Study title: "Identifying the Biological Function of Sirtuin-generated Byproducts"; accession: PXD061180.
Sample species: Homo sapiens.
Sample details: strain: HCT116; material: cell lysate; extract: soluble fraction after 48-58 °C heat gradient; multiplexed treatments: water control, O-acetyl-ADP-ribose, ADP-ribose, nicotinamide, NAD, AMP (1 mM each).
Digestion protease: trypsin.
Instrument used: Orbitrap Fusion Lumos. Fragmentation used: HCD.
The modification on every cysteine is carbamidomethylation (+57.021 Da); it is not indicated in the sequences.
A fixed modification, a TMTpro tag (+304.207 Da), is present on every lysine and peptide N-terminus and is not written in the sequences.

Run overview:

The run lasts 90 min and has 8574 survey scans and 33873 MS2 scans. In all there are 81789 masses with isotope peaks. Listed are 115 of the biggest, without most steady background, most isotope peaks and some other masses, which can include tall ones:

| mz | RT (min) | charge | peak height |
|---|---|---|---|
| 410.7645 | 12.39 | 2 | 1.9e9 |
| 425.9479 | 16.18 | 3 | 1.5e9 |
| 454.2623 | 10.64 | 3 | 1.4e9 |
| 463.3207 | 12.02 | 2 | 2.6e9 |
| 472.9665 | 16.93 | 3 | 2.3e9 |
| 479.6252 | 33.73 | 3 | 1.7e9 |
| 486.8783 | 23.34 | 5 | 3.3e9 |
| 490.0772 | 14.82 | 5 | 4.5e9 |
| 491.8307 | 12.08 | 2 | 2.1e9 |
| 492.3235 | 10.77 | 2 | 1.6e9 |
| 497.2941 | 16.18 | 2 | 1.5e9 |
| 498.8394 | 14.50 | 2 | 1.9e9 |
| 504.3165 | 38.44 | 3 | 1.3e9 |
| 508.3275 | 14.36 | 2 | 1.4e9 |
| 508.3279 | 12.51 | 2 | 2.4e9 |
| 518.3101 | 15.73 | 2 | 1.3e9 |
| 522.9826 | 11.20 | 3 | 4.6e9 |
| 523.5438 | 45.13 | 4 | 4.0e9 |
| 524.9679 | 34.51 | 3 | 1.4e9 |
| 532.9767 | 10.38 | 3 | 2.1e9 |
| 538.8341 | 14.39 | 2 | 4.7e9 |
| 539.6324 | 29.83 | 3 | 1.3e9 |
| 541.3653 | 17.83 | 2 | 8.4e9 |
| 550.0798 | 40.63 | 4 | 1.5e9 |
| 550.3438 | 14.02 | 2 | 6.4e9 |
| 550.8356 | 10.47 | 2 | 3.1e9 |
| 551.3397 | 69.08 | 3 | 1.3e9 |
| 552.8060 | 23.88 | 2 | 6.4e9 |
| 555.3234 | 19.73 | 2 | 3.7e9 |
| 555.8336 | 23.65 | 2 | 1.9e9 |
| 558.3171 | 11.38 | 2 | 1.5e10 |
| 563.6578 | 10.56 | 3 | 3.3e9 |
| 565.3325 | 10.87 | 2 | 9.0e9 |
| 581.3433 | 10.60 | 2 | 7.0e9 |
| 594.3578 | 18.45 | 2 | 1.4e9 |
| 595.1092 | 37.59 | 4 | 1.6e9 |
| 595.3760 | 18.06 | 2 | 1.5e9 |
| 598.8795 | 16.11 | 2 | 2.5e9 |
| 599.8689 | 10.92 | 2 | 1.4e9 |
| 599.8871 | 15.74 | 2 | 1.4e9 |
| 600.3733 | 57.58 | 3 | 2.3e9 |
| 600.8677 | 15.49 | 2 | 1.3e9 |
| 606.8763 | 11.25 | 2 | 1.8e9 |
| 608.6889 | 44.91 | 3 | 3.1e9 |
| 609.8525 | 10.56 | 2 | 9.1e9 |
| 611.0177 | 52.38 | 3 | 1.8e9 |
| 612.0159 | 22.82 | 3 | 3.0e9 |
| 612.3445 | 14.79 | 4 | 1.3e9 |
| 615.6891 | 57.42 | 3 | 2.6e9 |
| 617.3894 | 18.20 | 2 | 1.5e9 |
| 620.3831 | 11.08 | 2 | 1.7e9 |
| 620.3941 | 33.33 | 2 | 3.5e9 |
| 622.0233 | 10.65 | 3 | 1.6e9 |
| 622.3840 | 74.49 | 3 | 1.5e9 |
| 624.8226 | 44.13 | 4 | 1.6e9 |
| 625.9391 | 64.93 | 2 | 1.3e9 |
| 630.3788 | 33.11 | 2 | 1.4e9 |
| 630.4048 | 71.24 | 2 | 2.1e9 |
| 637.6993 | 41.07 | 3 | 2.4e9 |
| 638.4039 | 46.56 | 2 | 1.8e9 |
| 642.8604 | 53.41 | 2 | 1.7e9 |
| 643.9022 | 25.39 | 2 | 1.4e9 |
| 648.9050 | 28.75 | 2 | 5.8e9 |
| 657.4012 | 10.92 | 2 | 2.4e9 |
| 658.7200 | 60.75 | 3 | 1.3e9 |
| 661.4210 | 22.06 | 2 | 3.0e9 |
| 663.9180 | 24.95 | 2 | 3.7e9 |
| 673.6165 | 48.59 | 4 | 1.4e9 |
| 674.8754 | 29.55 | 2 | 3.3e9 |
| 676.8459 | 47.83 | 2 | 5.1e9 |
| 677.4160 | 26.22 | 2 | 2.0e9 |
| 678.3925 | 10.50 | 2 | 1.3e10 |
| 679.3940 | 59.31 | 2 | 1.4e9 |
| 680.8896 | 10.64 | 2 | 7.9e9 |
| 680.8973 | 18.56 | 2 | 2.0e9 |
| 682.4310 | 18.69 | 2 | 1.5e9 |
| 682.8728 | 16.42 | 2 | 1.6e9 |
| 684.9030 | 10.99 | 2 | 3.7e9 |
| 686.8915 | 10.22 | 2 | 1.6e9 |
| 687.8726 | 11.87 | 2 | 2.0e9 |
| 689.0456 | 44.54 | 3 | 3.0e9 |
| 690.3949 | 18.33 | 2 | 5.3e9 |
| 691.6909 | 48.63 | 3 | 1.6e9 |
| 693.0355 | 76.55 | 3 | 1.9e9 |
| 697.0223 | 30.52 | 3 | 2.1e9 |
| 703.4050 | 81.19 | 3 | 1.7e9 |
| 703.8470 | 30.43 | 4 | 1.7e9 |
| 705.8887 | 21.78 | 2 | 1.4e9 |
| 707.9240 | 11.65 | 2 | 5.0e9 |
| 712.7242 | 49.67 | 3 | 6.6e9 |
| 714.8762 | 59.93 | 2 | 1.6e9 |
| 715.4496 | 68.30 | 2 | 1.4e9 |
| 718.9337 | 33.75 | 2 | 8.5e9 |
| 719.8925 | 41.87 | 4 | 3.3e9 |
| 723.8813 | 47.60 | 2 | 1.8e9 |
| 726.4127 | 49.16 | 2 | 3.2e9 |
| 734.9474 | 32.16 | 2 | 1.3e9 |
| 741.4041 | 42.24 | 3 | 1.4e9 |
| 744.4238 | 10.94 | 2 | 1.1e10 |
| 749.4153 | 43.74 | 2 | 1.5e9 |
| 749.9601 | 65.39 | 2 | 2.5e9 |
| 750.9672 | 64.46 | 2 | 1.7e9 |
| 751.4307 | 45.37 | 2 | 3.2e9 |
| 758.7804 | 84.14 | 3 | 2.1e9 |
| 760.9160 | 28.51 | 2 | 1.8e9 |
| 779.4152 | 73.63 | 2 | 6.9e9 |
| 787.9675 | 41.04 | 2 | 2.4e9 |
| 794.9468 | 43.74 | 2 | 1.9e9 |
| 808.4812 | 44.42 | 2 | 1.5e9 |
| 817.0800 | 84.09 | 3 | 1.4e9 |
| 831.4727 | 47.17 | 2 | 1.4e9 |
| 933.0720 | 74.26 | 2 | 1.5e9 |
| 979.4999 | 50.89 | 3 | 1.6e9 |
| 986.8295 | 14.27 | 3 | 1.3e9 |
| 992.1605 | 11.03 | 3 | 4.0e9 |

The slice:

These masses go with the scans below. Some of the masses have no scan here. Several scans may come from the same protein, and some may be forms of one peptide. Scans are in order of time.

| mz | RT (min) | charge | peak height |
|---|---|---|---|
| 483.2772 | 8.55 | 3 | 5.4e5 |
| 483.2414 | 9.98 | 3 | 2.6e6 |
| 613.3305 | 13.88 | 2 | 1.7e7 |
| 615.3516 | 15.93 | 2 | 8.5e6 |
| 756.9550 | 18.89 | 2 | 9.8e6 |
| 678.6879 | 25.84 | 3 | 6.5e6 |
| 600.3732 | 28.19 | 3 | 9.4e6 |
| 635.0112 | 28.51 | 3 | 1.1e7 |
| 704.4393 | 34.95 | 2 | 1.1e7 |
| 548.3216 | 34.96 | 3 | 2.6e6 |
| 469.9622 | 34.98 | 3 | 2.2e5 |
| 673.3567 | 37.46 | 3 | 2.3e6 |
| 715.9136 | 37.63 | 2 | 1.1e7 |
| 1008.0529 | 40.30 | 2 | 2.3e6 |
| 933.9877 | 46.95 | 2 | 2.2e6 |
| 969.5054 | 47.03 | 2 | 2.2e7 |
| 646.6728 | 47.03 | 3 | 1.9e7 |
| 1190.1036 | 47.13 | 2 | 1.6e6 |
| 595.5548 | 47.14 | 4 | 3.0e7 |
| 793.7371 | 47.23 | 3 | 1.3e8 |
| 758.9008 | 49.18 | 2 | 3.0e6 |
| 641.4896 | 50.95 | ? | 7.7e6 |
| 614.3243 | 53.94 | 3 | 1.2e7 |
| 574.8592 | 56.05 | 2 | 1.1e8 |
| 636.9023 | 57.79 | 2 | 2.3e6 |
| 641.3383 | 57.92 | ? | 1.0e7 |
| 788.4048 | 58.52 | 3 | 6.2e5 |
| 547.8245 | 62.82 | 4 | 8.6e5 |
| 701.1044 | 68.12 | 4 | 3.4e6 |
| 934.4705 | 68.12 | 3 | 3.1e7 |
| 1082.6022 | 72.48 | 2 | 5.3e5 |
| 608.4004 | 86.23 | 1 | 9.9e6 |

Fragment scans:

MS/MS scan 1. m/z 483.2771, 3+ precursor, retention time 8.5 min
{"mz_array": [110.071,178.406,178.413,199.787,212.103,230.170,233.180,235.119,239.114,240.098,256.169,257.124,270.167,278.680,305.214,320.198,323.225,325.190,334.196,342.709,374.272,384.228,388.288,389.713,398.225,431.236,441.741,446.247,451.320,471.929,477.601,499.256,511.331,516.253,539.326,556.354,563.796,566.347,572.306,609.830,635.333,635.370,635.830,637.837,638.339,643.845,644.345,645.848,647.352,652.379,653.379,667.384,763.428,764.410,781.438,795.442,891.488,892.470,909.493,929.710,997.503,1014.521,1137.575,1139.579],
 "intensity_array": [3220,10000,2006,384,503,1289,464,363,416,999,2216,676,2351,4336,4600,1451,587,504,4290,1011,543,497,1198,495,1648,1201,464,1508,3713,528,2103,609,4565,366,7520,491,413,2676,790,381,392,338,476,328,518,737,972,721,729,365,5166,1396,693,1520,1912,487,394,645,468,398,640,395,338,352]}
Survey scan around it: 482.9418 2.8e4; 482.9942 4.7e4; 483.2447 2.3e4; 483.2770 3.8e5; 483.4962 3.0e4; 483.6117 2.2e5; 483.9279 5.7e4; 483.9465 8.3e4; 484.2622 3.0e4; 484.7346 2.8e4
Suggested sequence: PHQQSDK
P(correct): 98%
From: Zinc finger CCCH domain-containing protein 4 (ZC3H4, Q9UPT8)
Peak assignments: 110.071 [immonium H], 257.124 [QQ internal], 270.167 [b2++], 305.214 [intact tag], 325.190 [b3-H2O++], 334.196 [b3++], 374.272 [a1], 389.713 [b4-NH3++], 398.225 [b4++], 441.741 [b5++], 446.247 [y5-H2O++], 451.320 [y1], 477.601 [p-NH3+++], 499.256 [b6++], 511.331 [a2], 539.326 [b2], 566.347 [y2], 635.370 [y3-H2O], 653.379 [y3], 667.384 [b3], 763.428 [y4-H2O], 764.410 [y4-NH3], 781.438 [y4], 795.442 [b4], 891.488 [y5-H2O], 892.470 [y5-NH3], 909.493 [y5], 997.503 [b6]

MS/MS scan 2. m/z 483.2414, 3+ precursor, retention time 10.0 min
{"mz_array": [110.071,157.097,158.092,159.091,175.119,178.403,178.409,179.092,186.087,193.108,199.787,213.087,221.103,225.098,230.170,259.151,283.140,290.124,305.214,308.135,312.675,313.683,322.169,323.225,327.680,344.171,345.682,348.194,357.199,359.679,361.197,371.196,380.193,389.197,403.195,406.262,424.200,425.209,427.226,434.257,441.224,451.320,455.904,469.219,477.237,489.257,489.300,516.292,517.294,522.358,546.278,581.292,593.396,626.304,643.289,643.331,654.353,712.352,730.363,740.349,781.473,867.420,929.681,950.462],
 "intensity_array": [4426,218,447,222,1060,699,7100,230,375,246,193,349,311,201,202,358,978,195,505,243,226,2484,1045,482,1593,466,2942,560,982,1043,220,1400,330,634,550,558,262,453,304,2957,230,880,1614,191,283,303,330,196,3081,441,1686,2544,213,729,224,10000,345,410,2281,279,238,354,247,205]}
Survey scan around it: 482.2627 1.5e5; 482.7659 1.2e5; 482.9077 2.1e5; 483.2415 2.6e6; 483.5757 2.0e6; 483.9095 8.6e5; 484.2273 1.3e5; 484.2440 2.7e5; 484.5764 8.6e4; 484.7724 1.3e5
Suggested sequence: EM[+15.9949]HSPGQWR
P(correct): 99%
From: Decapping and exoribonuclease protein (DXO, O77932)
Peak assignments: 110.071 [immonium H], 158.092 [y1-NH3], 159.091 [immonium W], 175.119 [y1], 186.087 [GQ internal], 225.098 [HS internal], 283.140 [PGQ internal], 305.214 [intact tag], 322.169 [y5++], 344.171 [y2-NH3], 359.679 [b3++], 361.197 [y2], 403.195 [b4++], 406.262 [a1], 425.209 [y7-H2O++], 434.257 [b1], 469.219 [PGQW internal], 477.237 [p-H2O+++], 489.257 [y3], 517.294 [b2-CH4SO], 546.278 [y4], 581.292 [b2], 626.304 [y5-NH3], 643.331 [y5], 654.353 [b3-CH4SO], 712.352 [y6-H2O], 730.363 [y6], 867.420 [y7], 950.462 [y8-CH4SO]

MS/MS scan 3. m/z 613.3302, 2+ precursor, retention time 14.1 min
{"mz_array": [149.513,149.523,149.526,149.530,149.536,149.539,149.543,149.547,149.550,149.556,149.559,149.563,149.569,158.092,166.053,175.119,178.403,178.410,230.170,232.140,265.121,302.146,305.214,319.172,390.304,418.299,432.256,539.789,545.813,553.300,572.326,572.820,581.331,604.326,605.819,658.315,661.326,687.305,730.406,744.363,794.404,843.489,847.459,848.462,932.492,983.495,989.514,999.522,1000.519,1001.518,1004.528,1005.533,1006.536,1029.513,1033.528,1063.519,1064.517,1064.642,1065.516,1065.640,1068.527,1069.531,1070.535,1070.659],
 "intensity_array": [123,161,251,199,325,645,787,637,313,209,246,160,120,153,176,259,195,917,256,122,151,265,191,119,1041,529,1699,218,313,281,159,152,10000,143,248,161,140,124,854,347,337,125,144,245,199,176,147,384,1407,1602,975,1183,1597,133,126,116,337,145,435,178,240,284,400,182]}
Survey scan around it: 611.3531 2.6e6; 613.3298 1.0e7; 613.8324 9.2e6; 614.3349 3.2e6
Suggested sequence: IM[+15.9949]NDLSGR
P(correct): 90%
From: Receptor expression-enhancing protein 6 (REEP6, Q96HR9)
Peak assignments: 158.092 [y1-NH3], 175.119 [y1], 232.140 [y2], 302.146 [y3-NH3], 305.214 [intact tag], 319.172 [y3], 390.304 [a1], 418.299 [b1], 432.256 [y4], 581.331 [p-CH4SO++], 604.326 [p-H2O++], 661.326 [y6], 730.406 [b4-CH4SO], 744.363 [y7-CH4SO], 794.404 [b4], 843.489 [b5-CH4SO], 1033.528 [b7-H2O]

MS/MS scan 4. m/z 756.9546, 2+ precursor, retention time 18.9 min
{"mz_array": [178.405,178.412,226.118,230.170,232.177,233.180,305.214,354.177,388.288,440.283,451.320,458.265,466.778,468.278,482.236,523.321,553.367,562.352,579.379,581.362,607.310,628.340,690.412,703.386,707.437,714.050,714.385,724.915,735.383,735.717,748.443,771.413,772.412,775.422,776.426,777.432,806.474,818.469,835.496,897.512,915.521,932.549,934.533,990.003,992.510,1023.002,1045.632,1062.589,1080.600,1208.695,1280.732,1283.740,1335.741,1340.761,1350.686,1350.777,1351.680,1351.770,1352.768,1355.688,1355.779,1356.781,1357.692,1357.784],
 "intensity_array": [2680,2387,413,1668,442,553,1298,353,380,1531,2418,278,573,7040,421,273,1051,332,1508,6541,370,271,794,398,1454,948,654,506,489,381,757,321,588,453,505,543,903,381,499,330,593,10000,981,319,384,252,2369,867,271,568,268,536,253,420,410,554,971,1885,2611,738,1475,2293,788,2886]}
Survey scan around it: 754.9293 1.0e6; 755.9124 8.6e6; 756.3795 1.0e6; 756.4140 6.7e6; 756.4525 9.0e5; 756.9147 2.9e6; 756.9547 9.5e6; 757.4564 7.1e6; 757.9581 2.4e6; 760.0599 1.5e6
Suggested sequence: YLPQQQK
P(correct): 99%
From: Protein mono-ADP-ribosyltransferase PARP4 (PARP4, Q9UKK3)
Peak assignments: 226.118 [PQ internal], 305.214 [intact tag], 354.177 [PQQ internal], 440.283 [a1], 451.320 [y1], 458.265 [y5-NH3++], 466.778 [y5++], 468.278 [b1], 482.236 [PQQQ internal], 523.321 [y6++], 553.367 [a2], 562.352 [y2-NH3], 579.379 [y2], 581.362 [b2], 690.412 [y3-NH3], 707.437 [y3], 748.443 [p-NH3++], 806.474 [b4], 818.469 [y4-NH3], 835.496 [y4], 915.521 [y5-NH3], 932.549 [y5], 934.533 [b5], 1045.632 [y6], 1062.589 [b6]

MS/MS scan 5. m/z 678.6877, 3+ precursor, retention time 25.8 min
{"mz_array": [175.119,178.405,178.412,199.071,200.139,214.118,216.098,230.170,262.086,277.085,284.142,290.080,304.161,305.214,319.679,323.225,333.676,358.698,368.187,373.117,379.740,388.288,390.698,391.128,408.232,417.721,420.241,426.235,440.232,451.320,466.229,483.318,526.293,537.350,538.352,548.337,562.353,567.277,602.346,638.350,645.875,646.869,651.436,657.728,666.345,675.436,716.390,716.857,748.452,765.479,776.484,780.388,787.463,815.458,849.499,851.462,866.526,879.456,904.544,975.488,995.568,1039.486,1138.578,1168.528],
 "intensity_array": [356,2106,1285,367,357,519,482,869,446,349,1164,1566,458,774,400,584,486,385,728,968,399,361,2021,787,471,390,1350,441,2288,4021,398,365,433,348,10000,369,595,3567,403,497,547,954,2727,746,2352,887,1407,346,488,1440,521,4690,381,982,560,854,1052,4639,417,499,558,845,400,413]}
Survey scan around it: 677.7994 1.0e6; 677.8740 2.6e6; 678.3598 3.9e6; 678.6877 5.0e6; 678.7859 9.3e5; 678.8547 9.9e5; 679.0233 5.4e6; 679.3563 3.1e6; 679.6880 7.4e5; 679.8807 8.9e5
Suggested sequence: DM[+15.9949]VNVCETNLSK
P(correct): 99%
From: Protein mono-ADP-ribosyltransferase PARP4 (PARP4, Q9UKK3)
Peak assignments: 214.118 [VN internal], 216.098 [TN internal], 262.086 [CE-CO internal], 290.080 [CE internal], 305.214 [intact tag], 373.117 [CET-H2O internal], 391.128 [CET internal], 420.241 [b1], 451.320 [y1], 538.352 [y2], 567.277 [b2], 602.346 [b3-CH4SO], 638.350 [a3], 651.436 [y3], 666.345 [b3], 716.390 [b4-CH4SO], 748.452 [y4-NH3], 765.479 [y4], 780.388 [b4], 815.458 [b5-CH4SO], 849.499 [y5-NH3], 851.462 [a5], 866.526 [y5], 879.456 [b5], 975.488 [b6-CH4SO], 995.568 [y6], 1039.486 [b6], 1138.578 [y7-NH3], 1168.528 [b7]

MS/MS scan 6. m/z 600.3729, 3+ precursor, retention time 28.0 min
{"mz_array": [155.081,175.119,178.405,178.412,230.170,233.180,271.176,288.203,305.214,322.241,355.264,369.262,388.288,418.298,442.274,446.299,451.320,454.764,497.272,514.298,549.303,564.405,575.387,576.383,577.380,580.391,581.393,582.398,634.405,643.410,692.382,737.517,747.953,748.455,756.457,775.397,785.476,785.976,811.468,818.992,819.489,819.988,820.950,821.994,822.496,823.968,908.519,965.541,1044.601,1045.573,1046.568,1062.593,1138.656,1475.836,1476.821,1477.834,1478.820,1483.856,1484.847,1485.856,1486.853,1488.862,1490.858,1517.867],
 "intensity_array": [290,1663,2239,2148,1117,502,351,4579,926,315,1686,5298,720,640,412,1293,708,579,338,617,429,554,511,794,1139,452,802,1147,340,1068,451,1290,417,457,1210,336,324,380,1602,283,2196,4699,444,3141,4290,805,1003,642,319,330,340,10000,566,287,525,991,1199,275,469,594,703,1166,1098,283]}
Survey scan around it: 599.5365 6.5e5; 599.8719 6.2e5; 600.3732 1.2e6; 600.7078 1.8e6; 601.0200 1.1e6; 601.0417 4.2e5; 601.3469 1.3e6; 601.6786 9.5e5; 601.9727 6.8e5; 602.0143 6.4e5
Suggested sequence: KPGPPLSPEIR
P(correct): 99%
From: Chromosome alignment-maintaining phosphoprotein 1 (CHAMP1, Q96JM3)
Peak assignments: 155.081 [PG internal], 175.119 [y1], 271.176 [y2-NH3], 288.203 [y2], 305.214 [intact tag], 369.262 [b1++], 446.299 [b3++], 454.764 [y8++], 497.272 [y4-NH3], 514.298 [y4], 549.303 [PGPPLS internal], 634.405 [b7-H2O++], 643.410 [b7++], 737.517 [b1], 756.457 [b9++], 811.468 [y7], 908.519 [y8], 965.541 [y9], 1045.573 [y10-NH3], 1046.568 [y10-NH3 isotope], 1062.593 [y10]

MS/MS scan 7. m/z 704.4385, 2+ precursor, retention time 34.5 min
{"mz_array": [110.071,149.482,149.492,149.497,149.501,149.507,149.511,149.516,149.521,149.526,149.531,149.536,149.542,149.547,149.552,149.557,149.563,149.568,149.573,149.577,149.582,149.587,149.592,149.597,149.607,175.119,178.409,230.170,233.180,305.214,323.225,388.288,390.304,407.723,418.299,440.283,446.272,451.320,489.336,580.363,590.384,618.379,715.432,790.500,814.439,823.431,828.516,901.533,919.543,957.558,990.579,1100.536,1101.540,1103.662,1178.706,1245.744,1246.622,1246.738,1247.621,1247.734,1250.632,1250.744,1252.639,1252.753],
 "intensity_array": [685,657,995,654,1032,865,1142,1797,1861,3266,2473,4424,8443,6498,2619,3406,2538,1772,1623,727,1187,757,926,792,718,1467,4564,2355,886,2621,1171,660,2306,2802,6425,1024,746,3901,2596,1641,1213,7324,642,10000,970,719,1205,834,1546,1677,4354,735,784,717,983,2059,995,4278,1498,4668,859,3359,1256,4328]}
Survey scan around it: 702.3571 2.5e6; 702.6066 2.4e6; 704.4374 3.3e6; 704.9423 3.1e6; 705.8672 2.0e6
Suggested sequence: IAEPLEK
P(correct): 99%
From: 116 kDa U5 small nuclear ribonucleoprotein component (EFTUD2, Q15029)
Peak assignments: 305.214 [intact tag], 390.304 [a1], 418.299 [b1], 451.320 [y1], 489.336 [b2], 580.363 [y2], 590.384 [a3], 618.379 [b3], 715.432 [b4], 790.500 [y4], 828.516 [b5], 901.533 [y5-H2O], 919.543 [y5], 957.558 [b6], 990.579 [y6]

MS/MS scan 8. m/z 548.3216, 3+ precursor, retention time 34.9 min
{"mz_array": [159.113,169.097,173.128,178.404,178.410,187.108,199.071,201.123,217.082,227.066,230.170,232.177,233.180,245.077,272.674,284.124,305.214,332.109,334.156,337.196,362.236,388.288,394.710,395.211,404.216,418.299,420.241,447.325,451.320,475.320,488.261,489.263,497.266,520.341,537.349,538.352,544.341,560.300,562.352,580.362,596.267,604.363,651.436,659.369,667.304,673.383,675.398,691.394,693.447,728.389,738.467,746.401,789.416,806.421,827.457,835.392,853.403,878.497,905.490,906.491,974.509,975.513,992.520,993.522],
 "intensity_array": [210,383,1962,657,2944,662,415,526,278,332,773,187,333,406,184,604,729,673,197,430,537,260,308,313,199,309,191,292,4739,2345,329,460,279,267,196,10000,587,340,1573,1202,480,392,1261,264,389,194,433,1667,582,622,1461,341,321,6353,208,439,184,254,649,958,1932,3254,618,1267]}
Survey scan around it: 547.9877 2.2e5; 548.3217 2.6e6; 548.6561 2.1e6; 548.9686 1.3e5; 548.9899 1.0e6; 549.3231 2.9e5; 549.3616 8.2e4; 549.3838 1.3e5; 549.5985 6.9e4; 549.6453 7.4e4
Suggested sequence: GLSEDVSISK
P(correct): 99%
From: 116 kDa U5 small nuclear ribonucleoprotein component (EFTUD2, Q15029)
Peak assignments: 159.113 [VS-CO internal], 169.097 [VS-H2O internal], 173.128 [LS-CO internal], 187.108 [VS internal], 199.071 [SE-H2O internal], 201.123 [LS internal], 217.082 [SE internal], 227.066 [ED-H2O internal], 245.077 [ED internal], 305.214 [intact tag], 332.109 [SED internal], 362.236 [b1], 447.325 [a2], 451.320 [y1], 475.320 [b2], 520.341 [y2-H2O], 538.352 [y2], 544.341 [b3-H2O], 562.352 [b3], 651.436 [y3], 673.383 [b4-H2O], 691.394 [b4], 738.467 [y4], 806.421 [b5], 905.490 [b6], 974.509 [b7-H2O], 992.520 [b7]

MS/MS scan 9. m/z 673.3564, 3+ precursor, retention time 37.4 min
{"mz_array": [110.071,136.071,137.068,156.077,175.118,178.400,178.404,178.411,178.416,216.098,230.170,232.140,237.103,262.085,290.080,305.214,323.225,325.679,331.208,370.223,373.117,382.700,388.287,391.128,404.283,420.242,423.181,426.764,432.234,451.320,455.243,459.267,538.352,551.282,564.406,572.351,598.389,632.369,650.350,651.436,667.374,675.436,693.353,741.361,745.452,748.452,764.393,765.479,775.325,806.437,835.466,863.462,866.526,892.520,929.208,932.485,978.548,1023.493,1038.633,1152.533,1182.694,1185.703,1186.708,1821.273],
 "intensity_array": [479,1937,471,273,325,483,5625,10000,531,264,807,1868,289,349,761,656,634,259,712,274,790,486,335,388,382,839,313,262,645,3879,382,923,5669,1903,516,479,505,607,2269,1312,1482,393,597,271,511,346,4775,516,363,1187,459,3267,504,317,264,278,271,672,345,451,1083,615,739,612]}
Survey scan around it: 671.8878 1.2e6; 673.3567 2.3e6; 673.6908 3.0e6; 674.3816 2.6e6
Relative to scan 5, this peptide measures about 15.99 Da lighter. Recurring here: scan 5's b1, y1, y2, y3, y4 and y5. Shifted by that mass: scan 5's b2 to 551.282, b3 to 650.350, b4 to 764.393, b5 to 863.462, b6 to 1023.493.
Suggested sequence: DMVNVCETNLSK
P(correct): 99%
From: Protein mono-ADP-ribosyltransferase PARP4 (PARP4, Q9UKK3)
Peak assignments: 305.214 [intact tag], 373.117 [CET-H2O internal], 391.128 [CET internal], 420.242 [b1], 451.320 [y1], 538.352 [y2], 551.282 [b2], 650.350 [b3], 651.436 [y3], 748.452 [y4-NH3], 764.393 [b4], 765.479 [y4], 835.466 [a5], 863.462 [b5], 866.526 [y5], 978.548 [y6-NH3], 1023.493 [b6], 1152.533 [b7]

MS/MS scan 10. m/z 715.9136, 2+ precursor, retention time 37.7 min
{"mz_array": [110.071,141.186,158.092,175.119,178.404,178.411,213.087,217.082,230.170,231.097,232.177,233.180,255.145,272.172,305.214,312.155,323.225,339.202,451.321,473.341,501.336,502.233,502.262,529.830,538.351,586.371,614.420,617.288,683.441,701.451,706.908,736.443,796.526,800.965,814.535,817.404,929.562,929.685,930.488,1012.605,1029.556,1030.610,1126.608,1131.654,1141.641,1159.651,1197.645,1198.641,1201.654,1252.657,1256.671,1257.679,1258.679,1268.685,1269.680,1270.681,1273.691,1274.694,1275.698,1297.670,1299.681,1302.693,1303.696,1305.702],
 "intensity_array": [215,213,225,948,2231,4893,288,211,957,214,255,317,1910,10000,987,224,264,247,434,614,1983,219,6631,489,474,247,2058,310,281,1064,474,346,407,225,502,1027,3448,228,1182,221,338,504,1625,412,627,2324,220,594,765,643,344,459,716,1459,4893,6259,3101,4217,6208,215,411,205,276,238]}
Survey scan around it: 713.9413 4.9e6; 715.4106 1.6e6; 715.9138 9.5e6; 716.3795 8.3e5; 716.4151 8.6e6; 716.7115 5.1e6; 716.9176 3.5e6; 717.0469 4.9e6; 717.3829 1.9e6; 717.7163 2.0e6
Suggested sequence: PVLSIDTEPR
P(correct): 99%
From: Chromosome alignment-maintaining phosphoprotein 1 (CHAMP1, Q96JM3)
Peak assignments: 158.092 [y1-NH3], 175.119 [y1], 213.087 [TE-H2O internal], 217.082 [DT internal], 231.097 [TE internal], 255.145 [y2-NH3], 272.172 [y2], 305.214 [intact tag], 473.341 [a2], 501.336 [b2], 502.262 [y4], 614.420 [b3], 617.288 [y5], 683.441 [b4-H2O], 701.451 [b4], 706.908 [p-H2O++], 796.526 [b5-H2O], 814.535 [b5], 817.404 [y7], 929.562 [b6], 930.488 [y8], 1012.605 [b7-H2O], 1029.556 [y9], 1030.610 [b7], 1131.654 [a8], 1141.641 [b8-H2O], 1159.651 [b8]

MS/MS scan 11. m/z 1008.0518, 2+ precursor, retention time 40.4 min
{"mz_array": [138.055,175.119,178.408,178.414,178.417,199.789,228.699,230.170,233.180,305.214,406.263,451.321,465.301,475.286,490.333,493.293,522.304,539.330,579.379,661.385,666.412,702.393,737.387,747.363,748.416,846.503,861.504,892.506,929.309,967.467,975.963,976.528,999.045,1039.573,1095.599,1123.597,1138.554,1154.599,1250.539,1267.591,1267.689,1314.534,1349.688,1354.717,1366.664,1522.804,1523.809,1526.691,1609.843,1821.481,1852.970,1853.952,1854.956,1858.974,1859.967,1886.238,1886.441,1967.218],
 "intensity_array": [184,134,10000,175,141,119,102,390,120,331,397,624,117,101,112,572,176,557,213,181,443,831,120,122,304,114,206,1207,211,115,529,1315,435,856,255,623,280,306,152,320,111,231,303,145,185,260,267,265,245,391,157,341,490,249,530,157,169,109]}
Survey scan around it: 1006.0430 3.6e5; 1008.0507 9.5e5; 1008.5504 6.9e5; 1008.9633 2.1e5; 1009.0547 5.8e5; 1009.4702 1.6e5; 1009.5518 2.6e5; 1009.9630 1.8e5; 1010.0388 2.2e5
Suggested sequence: TSPASLDFPESQK
P(correct): 99%
From: Chromosome alignment-maintaining phosphoprotein 1 (CHAMP1, Q96JM3)
Peak assignments: 305.214 [intact tag], 406.263 [b1], 451.321 [y1], 465.301 [a2], 475.286 [b2-H2O], 493.293 [b2], 579.379 [y2], 661.385 [b4], 666.412 [y3], 748.416 [b5], 861.504 [b6], 892.506 [y5], 976.528 [b7], 999.045 [p-H2O++], 1039.573 [y6], 1095.599 [a8], 1123.597 [b8], 1154.599 [y7], 1267.689 [y8], 1349.688 [b10], 1354.717 [y9], 1522.804 [y11], 1523.809 [y11 isotope], 1609.843 [y12]

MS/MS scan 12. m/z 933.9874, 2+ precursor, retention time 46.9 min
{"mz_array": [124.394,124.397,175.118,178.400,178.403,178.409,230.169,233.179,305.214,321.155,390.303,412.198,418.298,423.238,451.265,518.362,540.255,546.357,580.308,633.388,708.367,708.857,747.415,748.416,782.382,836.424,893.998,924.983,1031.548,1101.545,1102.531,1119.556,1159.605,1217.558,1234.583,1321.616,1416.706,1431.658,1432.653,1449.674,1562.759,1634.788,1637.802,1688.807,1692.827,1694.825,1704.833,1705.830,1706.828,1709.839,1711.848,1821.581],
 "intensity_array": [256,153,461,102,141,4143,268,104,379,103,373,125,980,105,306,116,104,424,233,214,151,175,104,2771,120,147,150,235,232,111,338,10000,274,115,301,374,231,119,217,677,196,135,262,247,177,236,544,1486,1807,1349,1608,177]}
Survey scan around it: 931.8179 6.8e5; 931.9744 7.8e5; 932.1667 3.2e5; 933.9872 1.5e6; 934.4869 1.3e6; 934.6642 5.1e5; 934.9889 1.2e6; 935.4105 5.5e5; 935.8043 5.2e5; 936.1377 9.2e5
Suggested sequence: LQSDPWQQELYR
P(correct): 99%
From: Very long-chain specific acyl-CoA dehydrogenase, mitochondrial (ACADVL, P49748)
Peak assignments: 175.118 [y1], 305.214 [intact tag], 321.155 [y2-NH3], 390.303 [a1], 412.198 [PWQ internal], 418.298 [b1], 451.265 [y3], 518.362 [a2], 540.255 [PWQQ internal], 546.357 [b2], 580.308 [y4], 633.388 [b3], 708.367 [y5], 748.416 [b4], 782.382 [PWQQEL internal], 836.424 [y6], 924.983 [p-H2O++], 1031.548 [b6], 1101.545 [y8-H2O], 1102.531 [y8-NH3], 1119.556 [y8], 1159.605 [b7], 1217.558 [y9-NH3], 1234.583 [y9], 1321.616 [y10], 1416.706 [b9], 1431.658 [y11-H2O], 1432.653 [y11-NH3], 1449.674 [y11]

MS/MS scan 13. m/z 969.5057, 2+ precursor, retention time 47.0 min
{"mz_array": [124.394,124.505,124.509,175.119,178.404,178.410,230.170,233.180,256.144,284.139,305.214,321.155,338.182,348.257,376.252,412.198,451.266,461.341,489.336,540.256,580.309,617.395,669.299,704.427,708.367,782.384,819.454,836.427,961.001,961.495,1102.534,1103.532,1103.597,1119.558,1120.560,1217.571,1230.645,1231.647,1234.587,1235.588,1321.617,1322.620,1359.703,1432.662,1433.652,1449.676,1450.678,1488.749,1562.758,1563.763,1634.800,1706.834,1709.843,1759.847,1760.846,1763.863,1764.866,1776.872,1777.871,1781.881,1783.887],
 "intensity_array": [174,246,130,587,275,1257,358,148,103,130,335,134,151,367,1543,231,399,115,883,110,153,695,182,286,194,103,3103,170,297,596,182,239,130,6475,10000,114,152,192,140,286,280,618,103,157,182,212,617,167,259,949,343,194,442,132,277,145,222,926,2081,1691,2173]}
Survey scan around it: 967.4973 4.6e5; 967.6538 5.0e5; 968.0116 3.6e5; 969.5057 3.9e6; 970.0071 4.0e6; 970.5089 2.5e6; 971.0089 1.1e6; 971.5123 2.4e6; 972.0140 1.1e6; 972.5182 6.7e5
Compared with scan 12, this peptide measures about 71.04 Da heavier. Shared peaks include scan 12's y3, y4, y5, y6, y8, y9, y10 and y11. Shifted by that mass: scan 12's b1 to 489.336 (b2 here), b2 to 617.395 (b3 here), b3 to 704.427 (b4 here), b4 to 819.454 (b5 here), b7 to 1230.645 (b8 here).
Suggested sequence: ALQSDPWQQELYR
P(correct): 99%
From: Very long-chain specific acyl-CoA dehydrogenase, mitochondrial (ACADVL, P49748)
Peak assignments: 175.119 [y1], 305.214 [intact tag], 321.155 [y2-NH3], 338.182 [y2], 348.257 [a1], 376.252 [b1], 412.198 [PWQ internal], 451.266 [y3], 461.341 [a2], 489.336 [b2], 540.256 [PWQQ internal], 580.309 [y4], 617.395 [b3], 669.299 [PWQQE internal], 704.427 [b4], 708.367 [y5], 782.384 [PWQQEL internal], 819.454 [b5], 836.427 [y6], 961.001 [p-NH3++], 961.495 [p-NH3++ isotope], 1102.534 [y8-NH3], 1103.532 [y8-NH3 isotope], 1119.558 [y8], 1230.645 [b8], 1231.647 [b8 isotope], 1234.587 [y9], 1321.617 [y10], 1432.662 [y11-NH3], 1449.676 [y11], 1562.758 [y12]

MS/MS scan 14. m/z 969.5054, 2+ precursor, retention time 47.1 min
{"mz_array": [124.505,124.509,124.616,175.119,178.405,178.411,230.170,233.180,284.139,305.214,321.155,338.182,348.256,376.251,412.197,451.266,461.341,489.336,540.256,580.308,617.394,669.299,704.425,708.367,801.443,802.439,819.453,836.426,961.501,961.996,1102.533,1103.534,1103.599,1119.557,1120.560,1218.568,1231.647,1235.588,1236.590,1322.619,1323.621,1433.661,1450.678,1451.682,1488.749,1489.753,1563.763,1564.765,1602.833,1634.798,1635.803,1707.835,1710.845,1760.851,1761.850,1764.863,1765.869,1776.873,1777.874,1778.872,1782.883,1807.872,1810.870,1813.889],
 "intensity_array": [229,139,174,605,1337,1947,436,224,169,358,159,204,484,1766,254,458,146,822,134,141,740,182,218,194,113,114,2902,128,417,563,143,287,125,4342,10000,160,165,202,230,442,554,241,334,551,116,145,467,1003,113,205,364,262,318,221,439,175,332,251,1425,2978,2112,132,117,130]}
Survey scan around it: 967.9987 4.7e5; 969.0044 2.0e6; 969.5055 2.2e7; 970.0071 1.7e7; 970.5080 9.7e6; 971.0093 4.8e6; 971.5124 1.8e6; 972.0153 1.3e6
Same precursor as scan 13 and at about the same time. Shared peaks include scan 13's b5, y1, y2, y3, y4, y5, y6 and y8.
Suggested sequence: ALQSDPWQQELYR
P(correct): 99%
From: Very long-chain specific acyl-CoA dehydrogenase, mitochondrial (ACADVL, P49748)
Peak assignments: 175.119 [y1], 305.214 [intact tag], 321.155 [y2-NH3], 338.182 [y2], 348.256 [a1], 376.251 [b1], 412.197 [PWQ internal], 451.266 [y3], 461.341 [a2], 489.336 [b2], 540.256 [PWQQ internal], 580.308 [y4], 617.394 [b3], 669.299 [PWQQE internal], 704.425 [b4], 708.367 [y5], 801.443 [b5-H2O], 802.439 [b5-H2O isotope], 819.453 [b5], 836.426 [y6], 1102.533 [y8-NH3], 1119.557 [y8]

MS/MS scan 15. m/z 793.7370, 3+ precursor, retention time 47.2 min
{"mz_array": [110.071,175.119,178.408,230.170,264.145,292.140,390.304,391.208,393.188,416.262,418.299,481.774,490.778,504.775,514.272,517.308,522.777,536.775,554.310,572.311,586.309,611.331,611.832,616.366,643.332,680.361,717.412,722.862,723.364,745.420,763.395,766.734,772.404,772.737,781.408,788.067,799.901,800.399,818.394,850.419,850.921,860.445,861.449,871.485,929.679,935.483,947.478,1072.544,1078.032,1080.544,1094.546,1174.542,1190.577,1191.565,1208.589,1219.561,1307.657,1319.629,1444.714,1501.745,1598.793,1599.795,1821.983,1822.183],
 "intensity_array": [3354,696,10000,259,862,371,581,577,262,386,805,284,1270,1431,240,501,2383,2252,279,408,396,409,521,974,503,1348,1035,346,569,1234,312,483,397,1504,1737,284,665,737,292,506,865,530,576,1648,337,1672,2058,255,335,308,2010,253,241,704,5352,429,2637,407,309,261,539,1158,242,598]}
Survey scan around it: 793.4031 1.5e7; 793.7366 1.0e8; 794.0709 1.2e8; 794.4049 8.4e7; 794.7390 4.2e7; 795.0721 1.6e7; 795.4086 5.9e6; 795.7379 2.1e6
Suggested sequence: IM[+15.9949]DTPGHVNFSDEVTAGLR
P(correct): 99%
From: 116 kDa U5 small nuclear ribonucleoprotein component (EFTUD2, Q15029)
Peak assignments: 110.071 [immonium H], 175.119 [y1], 292.140 [PGH internal], 390.304 [a1], 391.208 [PGHV internal], 393.188 [TPGH internal], 416.262 [y4], 418.299 [b1], 517.308 [y5], 536.775 [b7++], 586.309 [b8++], 616.366 [b3-CH4SO], 643.332 [b9++], 680.361 [b3], 717.412 [b4-CH4SO], 722.862 [y13++], 723.364 [y13++ isotope], 745.420 [y7], 763.395 [b4-H2O], 772.404 [p-CH4SO+++], 781.408 [b4], 788.067 [p-NH3+++], 799.901 [y15++], 800.399 [y15++ isotope], 850.419 [y16++], 850.921 [y16++ isotope], 860.445 [y8], 861.449 [y8 isotope], 871.485 [b6-CH4SO], 935.483 [b6], 947.478 [y9], 1072.544 [b7], 1094.546 [y10], 1190.577 [y11-H2O], 1191.565 [y11-NH3], 1208.589 [y11], 1307.657 [y12], 1444.714 [y13], 1501.745 [y14], 1598.793 [y15]

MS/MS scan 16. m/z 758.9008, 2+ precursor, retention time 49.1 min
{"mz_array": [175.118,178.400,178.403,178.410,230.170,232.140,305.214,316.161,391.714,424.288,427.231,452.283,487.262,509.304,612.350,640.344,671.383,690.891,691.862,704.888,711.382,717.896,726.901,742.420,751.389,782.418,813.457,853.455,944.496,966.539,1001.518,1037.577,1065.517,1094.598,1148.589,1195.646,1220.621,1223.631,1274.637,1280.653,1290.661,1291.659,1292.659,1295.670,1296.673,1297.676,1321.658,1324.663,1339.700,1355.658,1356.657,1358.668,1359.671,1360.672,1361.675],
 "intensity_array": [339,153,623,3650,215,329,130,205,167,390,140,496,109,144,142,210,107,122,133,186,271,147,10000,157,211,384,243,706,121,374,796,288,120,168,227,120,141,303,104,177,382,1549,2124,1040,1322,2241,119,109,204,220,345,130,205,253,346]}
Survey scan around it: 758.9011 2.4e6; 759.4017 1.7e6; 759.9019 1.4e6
Suggested sequence: FGMAAALAGTM[+15.9949]R
P(correct): 90%
From: Very long-chain specific acyl-CoA dehydrogenase, mitochondrial (ACADVL, P49748)
Peak assignments: 175.118 [y1], 305.214 [intact tag], 424.288 [a1], 452.283 [b1], 487.262 [y5-CH4SO], 509.304 [b2], 612.350 [a3], 640.344 [b3], 671.383 [y7-CH4SO], 711.382 [b4], 726.901 [p-CH4SO++], 742.420 [y8-CH4SO], 782.418 [b5], 813.457 [y9-CH4SO], 853.455 [b6], 944.496 [y10-CH4SO], 966.539 [b7], 1001.518 [y11-CH4SO], 1037.577 [b8], 1065.517 [y11], 1094.598 [b9], 1195.646 [b10], 1324.663 [b11-H2O]

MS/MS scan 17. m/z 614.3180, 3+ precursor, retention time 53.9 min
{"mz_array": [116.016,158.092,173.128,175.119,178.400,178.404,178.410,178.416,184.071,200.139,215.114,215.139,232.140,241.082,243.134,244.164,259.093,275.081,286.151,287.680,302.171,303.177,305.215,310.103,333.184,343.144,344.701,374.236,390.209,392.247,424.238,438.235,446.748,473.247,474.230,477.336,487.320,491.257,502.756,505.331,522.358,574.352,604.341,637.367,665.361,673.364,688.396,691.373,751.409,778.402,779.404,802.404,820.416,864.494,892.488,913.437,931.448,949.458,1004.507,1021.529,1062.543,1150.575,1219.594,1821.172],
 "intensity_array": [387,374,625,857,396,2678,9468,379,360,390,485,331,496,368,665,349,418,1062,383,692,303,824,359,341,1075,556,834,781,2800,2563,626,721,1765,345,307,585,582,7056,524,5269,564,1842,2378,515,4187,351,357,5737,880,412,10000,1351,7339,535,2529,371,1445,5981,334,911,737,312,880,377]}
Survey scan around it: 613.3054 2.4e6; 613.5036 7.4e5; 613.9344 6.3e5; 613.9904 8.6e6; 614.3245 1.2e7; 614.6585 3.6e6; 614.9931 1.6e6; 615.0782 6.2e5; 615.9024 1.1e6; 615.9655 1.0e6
Suggested sequence: SLCNLEESITSAGR
P(correct): 99%
From: Protein FAM98B (FAM98B, Q52LJ0)
Peak assignments: 158.092 [y1-NH3], 175.119 [y1], 215.114 [y2-NH3], 215.139 [IT internal], 232.140 [y2], 241.082 [EE-H2O internal], 243.134 [LE internal], 259.093 [EE internal], 275.081 [CN internal], 286.151 [y3-NH3], 302.171 [SIT internal], 303.177 [y3], 305.215 [intact tag], 390.209 [y4], 392.247 [b1], 473.247 [y5-H2O], 474.230 [y5-NH3], 477.336 [a2], 487.320 [b2-H2O], 491.257 [y5], 505.331 [b2], 604.341 [y6], 637.367 [a3], 665.361 [b3], 673.364 [y7-H2O], 691.373 [y7], 751.409 [a4], 779.404 [b4], 802.404 [y8-H2O], 820.416 [y8], 864.494 [a5], 892.488 [b5], 931.448 [y9-H2O], 949.458 [y9], 1004.507 [b6-NH3], 1021.529 [b6], 1062.543 [y10], 1150.575 [b7], 1219.594 [b8-H2O]

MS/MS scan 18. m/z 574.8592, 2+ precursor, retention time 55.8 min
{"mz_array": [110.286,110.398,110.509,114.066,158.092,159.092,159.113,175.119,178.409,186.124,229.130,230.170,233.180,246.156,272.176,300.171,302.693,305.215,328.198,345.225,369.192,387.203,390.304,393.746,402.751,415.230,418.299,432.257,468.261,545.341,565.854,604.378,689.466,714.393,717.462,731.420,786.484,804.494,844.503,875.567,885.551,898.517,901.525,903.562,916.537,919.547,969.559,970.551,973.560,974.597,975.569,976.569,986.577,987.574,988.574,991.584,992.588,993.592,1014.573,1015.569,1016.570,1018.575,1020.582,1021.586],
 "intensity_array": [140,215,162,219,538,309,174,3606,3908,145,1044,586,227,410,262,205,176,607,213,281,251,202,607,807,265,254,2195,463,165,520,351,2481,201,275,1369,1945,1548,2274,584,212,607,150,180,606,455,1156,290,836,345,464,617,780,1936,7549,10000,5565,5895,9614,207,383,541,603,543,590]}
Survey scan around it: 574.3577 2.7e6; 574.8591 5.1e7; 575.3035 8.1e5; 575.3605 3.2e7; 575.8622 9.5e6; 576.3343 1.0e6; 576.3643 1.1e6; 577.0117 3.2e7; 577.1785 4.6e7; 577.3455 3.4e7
Suggested sequence: LWISVAR
P(correct): 99%
From: 116 kDa U5 small nuclear ribonucleoprotein component (EFTUD2, Q15029)
Peak assignments: 158.092 [y1-NH3], 159.092 [immonium W], 175.119 [y1], 229.130 [y2-NH3], 246.156 [y2], 305.215 [intact tag], 328.198 [y3-NH3], 345.225 [y3], 369.192 [WIS-H2O internal], 387.203 [WIS internal], 390.304 [a1], 415.230 [y4-NH3], 418.299 [b1], 432.257 [y4], 545.341 [y5], 565.854 [p-H2O++], 604.378 [b2], 689.466 [a3], 714.393 [y6-NH3], 717.462 [b3], 731.420 [y6], 786.484 [b4-H2O], 804.494 [b4], 875.567 [a5], 885.551 [b5-H2O], 903.562 [b5], 974.597 [b6]

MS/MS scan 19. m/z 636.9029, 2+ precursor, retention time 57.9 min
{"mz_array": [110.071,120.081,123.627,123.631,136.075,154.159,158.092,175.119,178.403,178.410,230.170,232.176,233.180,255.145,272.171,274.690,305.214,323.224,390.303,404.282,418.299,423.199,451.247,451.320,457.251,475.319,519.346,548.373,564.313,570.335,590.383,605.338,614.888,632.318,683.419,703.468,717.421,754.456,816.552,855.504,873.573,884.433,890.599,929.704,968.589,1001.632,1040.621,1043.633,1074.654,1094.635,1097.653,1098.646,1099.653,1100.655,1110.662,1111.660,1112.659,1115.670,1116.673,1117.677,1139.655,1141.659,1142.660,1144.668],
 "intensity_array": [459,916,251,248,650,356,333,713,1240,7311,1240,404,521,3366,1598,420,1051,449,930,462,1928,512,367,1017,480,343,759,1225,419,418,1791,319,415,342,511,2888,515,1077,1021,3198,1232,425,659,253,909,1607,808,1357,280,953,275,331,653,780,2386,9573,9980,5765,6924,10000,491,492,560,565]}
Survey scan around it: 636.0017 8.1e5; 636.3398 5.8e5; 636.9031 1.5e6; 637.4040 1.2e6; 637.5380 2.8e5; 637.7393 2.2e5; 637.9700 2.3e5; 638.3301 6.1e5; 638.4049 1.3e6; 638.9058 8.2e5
Suggested sequence: LTALLGQPR
P(correct): 99%
From: Very long-chain specific acyl-CoA dehydrogenase, mitochondrial (ACADVL, P49748)
Peak assignments: 158.092 [y1-NH3], 175.119 [y1], 255.145 [y2-NH3], 272.171 [y2], 305.214 [intact tag], 390.303 [a1], 418.299 [b1], 457.251 [y4], 519.346 [b2], 570.335 [y5], 590.383 [b3], 683.419 [y6], 703.468 [b4], 754.456 [y7], 816.552 [b5], 855.504 [y8], 873.573 [b6], 1001.632 [b7]

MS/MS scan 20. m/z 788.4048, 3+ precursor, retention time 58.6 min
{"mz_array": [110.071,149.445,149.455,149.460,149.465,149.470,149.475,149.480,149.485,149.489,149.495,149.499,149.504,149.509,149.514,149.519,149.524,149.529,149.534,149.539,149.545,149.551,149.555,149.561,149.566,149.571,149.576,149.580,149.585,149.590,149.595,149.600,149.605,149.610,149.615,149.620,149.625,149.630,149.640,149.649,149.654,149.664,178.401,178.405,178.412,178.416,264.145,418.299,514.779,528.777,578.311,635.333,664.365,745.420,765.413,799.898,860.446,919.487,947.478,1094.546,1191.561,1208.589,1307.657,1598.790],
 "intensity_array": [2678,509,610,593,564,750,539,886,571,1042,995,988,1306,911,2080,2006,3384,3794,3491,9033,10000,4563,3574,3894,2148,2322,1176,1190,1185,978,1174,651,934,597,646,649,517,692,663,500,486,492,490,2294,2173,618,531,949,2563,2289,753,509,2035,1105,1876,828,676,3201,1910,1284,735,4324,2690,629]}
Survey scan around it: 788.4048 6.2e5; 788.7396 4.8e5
Relative to scan 15, this peptide measures about 16.00 Da lighter. The peaks in common include scan 15's y7, y8, y9, y10, y11, y12, y15 and y15++. Moved by the same mass, divided by the ion's charge: scan 15's b3 to 664.365, b4 to 765.413, b6 to 919.487, b7++ to 528.777, b8++ to 578.311.
Suggested sequence: IMDTPGHVNFSDEVTAGLR
P(correct): 99%
From: 116 kDa U5 small nuclear ribonucleoprotein component (EFTUD2, Q15029)
Peak assignments: 110.071 [immonium H], 418.299 [b1], 528.777 [b7++], 578.311 [b8++], 635.333 [b9++], 664.365 [b3], 745.420 [y7], 765.413 [b4], 799.898 [y15++], 860.446 [y8], 919.487 [b6], 947.478 [y9], 1094.546 [y10], 1191.561 [y11-NH3], 1208.589 [y11], 1307.657 [y12], 1598.790 [y15]

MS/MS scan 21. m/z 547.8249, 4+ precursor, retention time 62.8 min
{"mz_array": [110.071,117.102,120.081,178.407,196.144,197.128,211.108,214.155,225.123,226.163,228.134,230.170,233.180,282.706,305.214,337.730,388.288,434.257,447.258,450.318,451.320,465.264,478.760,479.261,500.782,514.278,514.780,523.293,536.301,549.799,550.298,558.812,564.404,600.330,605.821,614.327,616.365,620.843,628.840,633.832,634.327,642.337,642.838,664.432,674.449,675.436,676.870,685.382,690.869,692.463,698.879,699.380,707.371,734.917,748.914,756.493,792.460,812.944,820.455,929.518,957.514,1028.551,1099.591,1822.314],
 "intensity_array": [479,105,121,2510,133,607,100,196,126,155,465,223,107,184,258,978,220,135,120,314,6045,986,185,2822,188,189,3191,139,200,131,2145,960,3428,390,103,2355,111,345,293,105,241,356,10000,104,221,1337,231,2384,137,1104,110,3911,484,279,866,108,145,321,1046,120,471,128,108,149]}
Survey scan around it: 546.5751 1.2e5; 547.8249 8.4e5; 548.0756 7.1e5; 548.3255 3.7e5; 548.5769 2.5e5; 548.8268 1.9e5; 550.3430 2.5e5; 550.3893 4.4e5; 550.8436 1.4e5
Suggested sequence: ELCLHAAQGLVQLK
P(correct): 99%
From: Polypeptide N-acetylgalactosaminyltransferase 3 (GALNT3, Q14435)
Peak assignments: 110.071 [immonium H], 226.163 [y1++], 228.134 [VQ internal], 282.706 [y2++], 305.214 [intact tag], 434.257 [b1], 451.320 [y1], 479.261 [b5++], 514.780 [b6++], 550.298 [b7++], 564.404 [y2], 614.327 [b8++], 633.832 [b9-H2O++], 634.327 [b9-NH3++], 642.838 [b9++], 674.449 [y3-H2O], 675.436 [y3-NH3], 690.869 [b10-NH3++], 692.463 [y3], 699.380 [b10++], 707.371 [b3], 748.914 [b11++], 792.460 [a4], 812.944 [b12++], 820.455 [b4], 929.518 [a5], 957.514 [b5], 1028.551 [b6], 1099.591 [b7]

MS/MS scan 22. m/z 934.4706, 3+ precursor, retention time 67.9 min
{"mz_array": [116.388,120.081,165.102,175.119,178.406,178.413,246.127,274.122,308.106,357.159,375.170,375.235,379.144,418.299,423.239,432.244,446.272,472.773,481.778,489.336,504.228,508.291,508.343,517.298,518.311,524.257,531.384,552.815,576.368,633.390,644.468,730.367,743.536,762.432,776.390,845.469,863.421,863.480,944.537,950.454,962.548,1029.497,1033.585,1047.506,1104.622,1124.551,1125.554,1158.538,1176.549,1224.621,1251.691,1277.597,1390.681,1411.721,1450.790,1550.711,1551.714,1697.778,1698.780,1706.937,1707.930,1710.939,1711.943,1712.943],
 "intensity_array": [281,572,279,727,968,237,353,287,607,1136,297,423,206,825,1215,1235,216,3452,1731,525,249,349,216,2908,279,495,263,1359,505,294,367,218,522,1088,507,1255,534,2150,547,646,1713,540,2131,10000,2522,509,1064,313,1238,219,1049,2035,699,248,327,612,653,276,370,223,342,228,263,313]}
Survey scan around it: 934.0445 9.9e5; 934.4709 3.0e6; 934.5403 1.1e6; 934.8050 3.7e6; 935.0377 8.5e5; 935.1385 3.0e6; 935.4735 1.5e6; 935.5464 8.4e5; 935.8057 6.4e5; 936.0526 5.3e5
Suggested sequence: LASGETVAAFCLTEPSSGSDAASIR
P(correct): 99%
From: Very long-chain specific acyl-CoA dehydrogenase, mitochondrial (ACADVL, P49748)
Peak assignments: 120.081 [immonium F], 175.119 [y1], 246.127 [CL-CO internal], 274.122 [CL internal], 308.106 [FC internal], 357.159 [CLT-H2O internal], 375.170 [CLT internal], 375.235 [y3], 379.144 [AFC internal], 418.299 [b1], 446.272 [y4], 489.336 [b2], 524.257 [y11++], 576.368 [b3], 633.390 [b4], 762.432 [b5], 776.390 [y8], 845.469 [b6-H2O], 863.421 [y9], 863.480 [b6], 944.537 [b7-H2O], 950.454 [y10], 962.548 [b7], 1029.497 [y11-H2O], 1033.585 [b8], 1047.506 [y11], 1104.622 [b9], 1158.538 [y12-H2O], 1176.549 [y12], 1251.691 [b10], 1277.597 [y13], 1390.681 [y14], 1411.721 [b11], 1550.711 [y15], 1551.714 [y15 isotope], 1697.778 [y16], 1698.780 [y16 isotope]

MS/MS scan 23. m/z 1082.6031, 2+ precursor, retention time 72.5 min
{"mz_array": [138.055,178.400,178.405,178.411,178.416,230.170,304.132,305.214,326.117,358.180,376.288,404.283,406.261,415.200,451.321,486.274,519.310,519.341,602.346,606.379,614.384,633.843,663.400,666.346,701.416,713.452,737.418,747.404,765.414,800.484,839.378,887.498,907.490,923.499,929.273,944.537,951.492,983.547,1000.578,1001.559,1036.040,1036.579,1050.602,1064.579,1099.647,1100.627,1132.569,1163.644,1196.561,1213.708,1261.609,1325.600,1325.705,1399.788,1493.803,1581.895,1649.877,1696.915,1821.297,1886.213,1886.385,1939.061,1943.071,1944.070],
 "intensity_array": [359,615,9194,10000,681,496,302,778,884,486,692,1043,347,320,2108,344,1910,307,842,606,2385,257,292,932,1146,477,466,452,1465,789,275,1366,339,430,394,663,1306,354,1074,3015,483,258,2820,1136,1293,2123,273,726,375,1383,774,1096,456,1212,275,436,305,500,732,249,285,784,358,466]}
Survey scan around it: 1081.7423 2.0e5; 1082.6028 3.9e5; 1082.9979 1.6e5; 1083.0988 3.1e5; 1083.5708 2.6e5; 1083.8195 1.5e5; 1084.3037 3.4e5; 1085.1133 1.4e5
Suggested sequence: VDM[+15.9949]VWIVGGSSVYK
P(correct): 99%
From: Dihydrofolate reductase (DHFR, P00374)
Peak assignments: 305.214 [intact tag], 376.288 [a1], 404.283 [b1], 451.321 [y1], 519.310 [b2], 602.346 [b3-CH4SO], 614.384 [y2], 666.346 [b3], 701.416 [b4-CH4SO], 713.452 [y3], 737.418 [a4], 747.404 [b4-H2O], 765.414 [b4], 800.484 [y4], 887.498 [b5-CH4SO], 923.499 [a5], 944.537 [y6], 951.492 [b5], 983.547 [y7-H2O], 1000.578 [b6-CH4SO], 1001.559 [y7], 1036.579 [a6], 1050.602 [p-CH4SO++], 1064.579 [b6], 1099.647 [b7-CH4SO], 1100.627 [y8], 1163.644 [b7], 1213.708 [y9], 1399.788 [y10], 1581.895 [y12-CH4SO], 1649.877 [b13-CH4SO], 1696.915 [y13-CH4SO]

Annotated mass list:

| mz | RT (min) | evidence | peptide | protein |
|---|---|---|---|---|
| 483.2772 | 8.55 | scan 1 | PHQQSDK | ZC3H4 |
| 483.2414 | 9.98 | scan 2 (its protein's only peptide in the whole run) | EM[+15.9949]HSPGQWR | DXO (rests on one peptide) |
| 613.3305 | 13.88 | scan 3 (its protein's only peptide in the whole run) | IM[+15.9949]NDLSGR | REEP6 (rests on one peptide) |
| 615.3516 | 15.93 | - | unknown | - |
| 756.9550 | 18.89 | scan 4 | YLPQQQK | PARP4 |
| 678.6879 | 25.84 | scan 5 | DM[+15.9949]VNVCETNLSK | PARP4 |
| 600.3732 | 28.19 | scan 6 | KPGPPLSPEIR | CHAMP1 |
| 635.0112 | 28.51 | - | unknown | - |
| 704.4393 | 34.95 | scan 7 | IAEPLEK | EFTUD2 |
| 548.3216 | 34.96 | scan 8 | GLSEDVSISK | EFTUD2 |
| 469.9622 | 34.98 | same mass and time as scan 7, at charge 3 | IAEPLEK | EFTUD2 |
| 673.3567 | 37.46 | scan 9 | DMVNVCETNLSK | PARP4 |
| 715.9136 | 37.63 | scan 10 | PVLSIDTEPR | CHAMP1 |
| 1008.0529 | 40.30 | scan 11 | TSPASLDFPESQK | CHAMP1 |
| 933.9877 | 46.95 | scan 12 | LQSDPWQQELYR | ACADVL |
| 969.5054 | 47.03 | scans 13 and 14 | ALQSDPWQQELYR | ACADVL |
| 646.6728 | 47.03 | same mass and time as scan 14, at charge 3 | ALQSDPWQQELYR | ACADVL |
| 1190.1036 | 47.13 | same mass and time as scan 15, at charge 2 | IM[+15.9949]DTPGHVNFSDEVTAGLR | EFTUD2 |
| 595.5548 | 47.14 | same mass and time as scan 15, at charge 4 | IM[+15.9949]DTPGHVNFSDEVTAGLR | EFTUD2 |
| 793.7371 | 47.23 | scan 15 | IM[+15.9949]DTPGHVNFSDEVTAGLR | EFTUD2 |
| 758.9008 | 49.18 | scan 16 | FGMAAALAGTM[+15.9949]R | ACADVL |
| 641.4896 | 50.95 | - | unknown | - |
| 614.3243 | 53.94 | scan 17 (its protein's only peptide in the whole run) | SLCNLEESITSAGR | FAM98B (rests on one peptide) |
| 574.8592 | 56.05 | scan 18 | LWISVAR | EFTUD2 |
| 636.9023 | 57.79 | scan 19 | LTALLGQPR | ACADVL |
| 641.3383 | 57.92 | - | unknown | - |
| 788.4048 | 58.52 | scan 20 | IMDTPGHVNFSDEVTAGLR | EFTUD2 |
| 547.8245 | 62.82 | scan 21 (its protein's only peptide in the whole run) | ELCLHAAQGLVQLK | GALNT3 (rests on one peptide) |
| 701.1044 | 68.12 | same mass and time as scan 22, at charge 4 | LASGETVAAFCLTEPSSGSDAASIR | ACADVL |
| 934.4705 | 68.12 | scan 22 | LASGETVAAFCLTEPSSGSDAASIR | ACADVL |
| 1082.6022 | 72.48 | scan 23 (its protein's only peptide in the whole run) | VDM[+15.9949]VWIVGGSSVYK | DHFR (rests on one peptide) |
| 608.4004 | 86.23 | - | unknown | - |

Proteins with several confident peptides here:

- Scans 4, 5 and 9: 2 peptides of Protein mono-ADP-ribosyltransferase PARP4 (PARP4, Q9UKK3). These scans cover residues 17-23 and 355-366 of its 1724 residues.
- Scans 6, 10 and 11: 3 peptides of Chromosome alignment-maintaining phosphoprotein 1 (CHAMP1, Q96JM3). These scans cover residues 421-431, 458-470 and 517-526 of its 812 residues.
- Scans 7, 8, 15, 18 and 20: 4 peptides of 116 kDa U5 small nuclear ribonucleoprotein component (EFTUD2, Q15029). These scans cover residues 202-220, 530-536, 688-694 and 942-951 of its 972 residues.
- Scans 12, 13, 14, 16, 19 and 22: 5 peptides of Very long-chain specific acyl-CoA dehydrogenase, mitochondrial (ACADVL, P49748). These scans cover residues 24-32, 205-229, 342-353 and 620-632 of its 655 residues.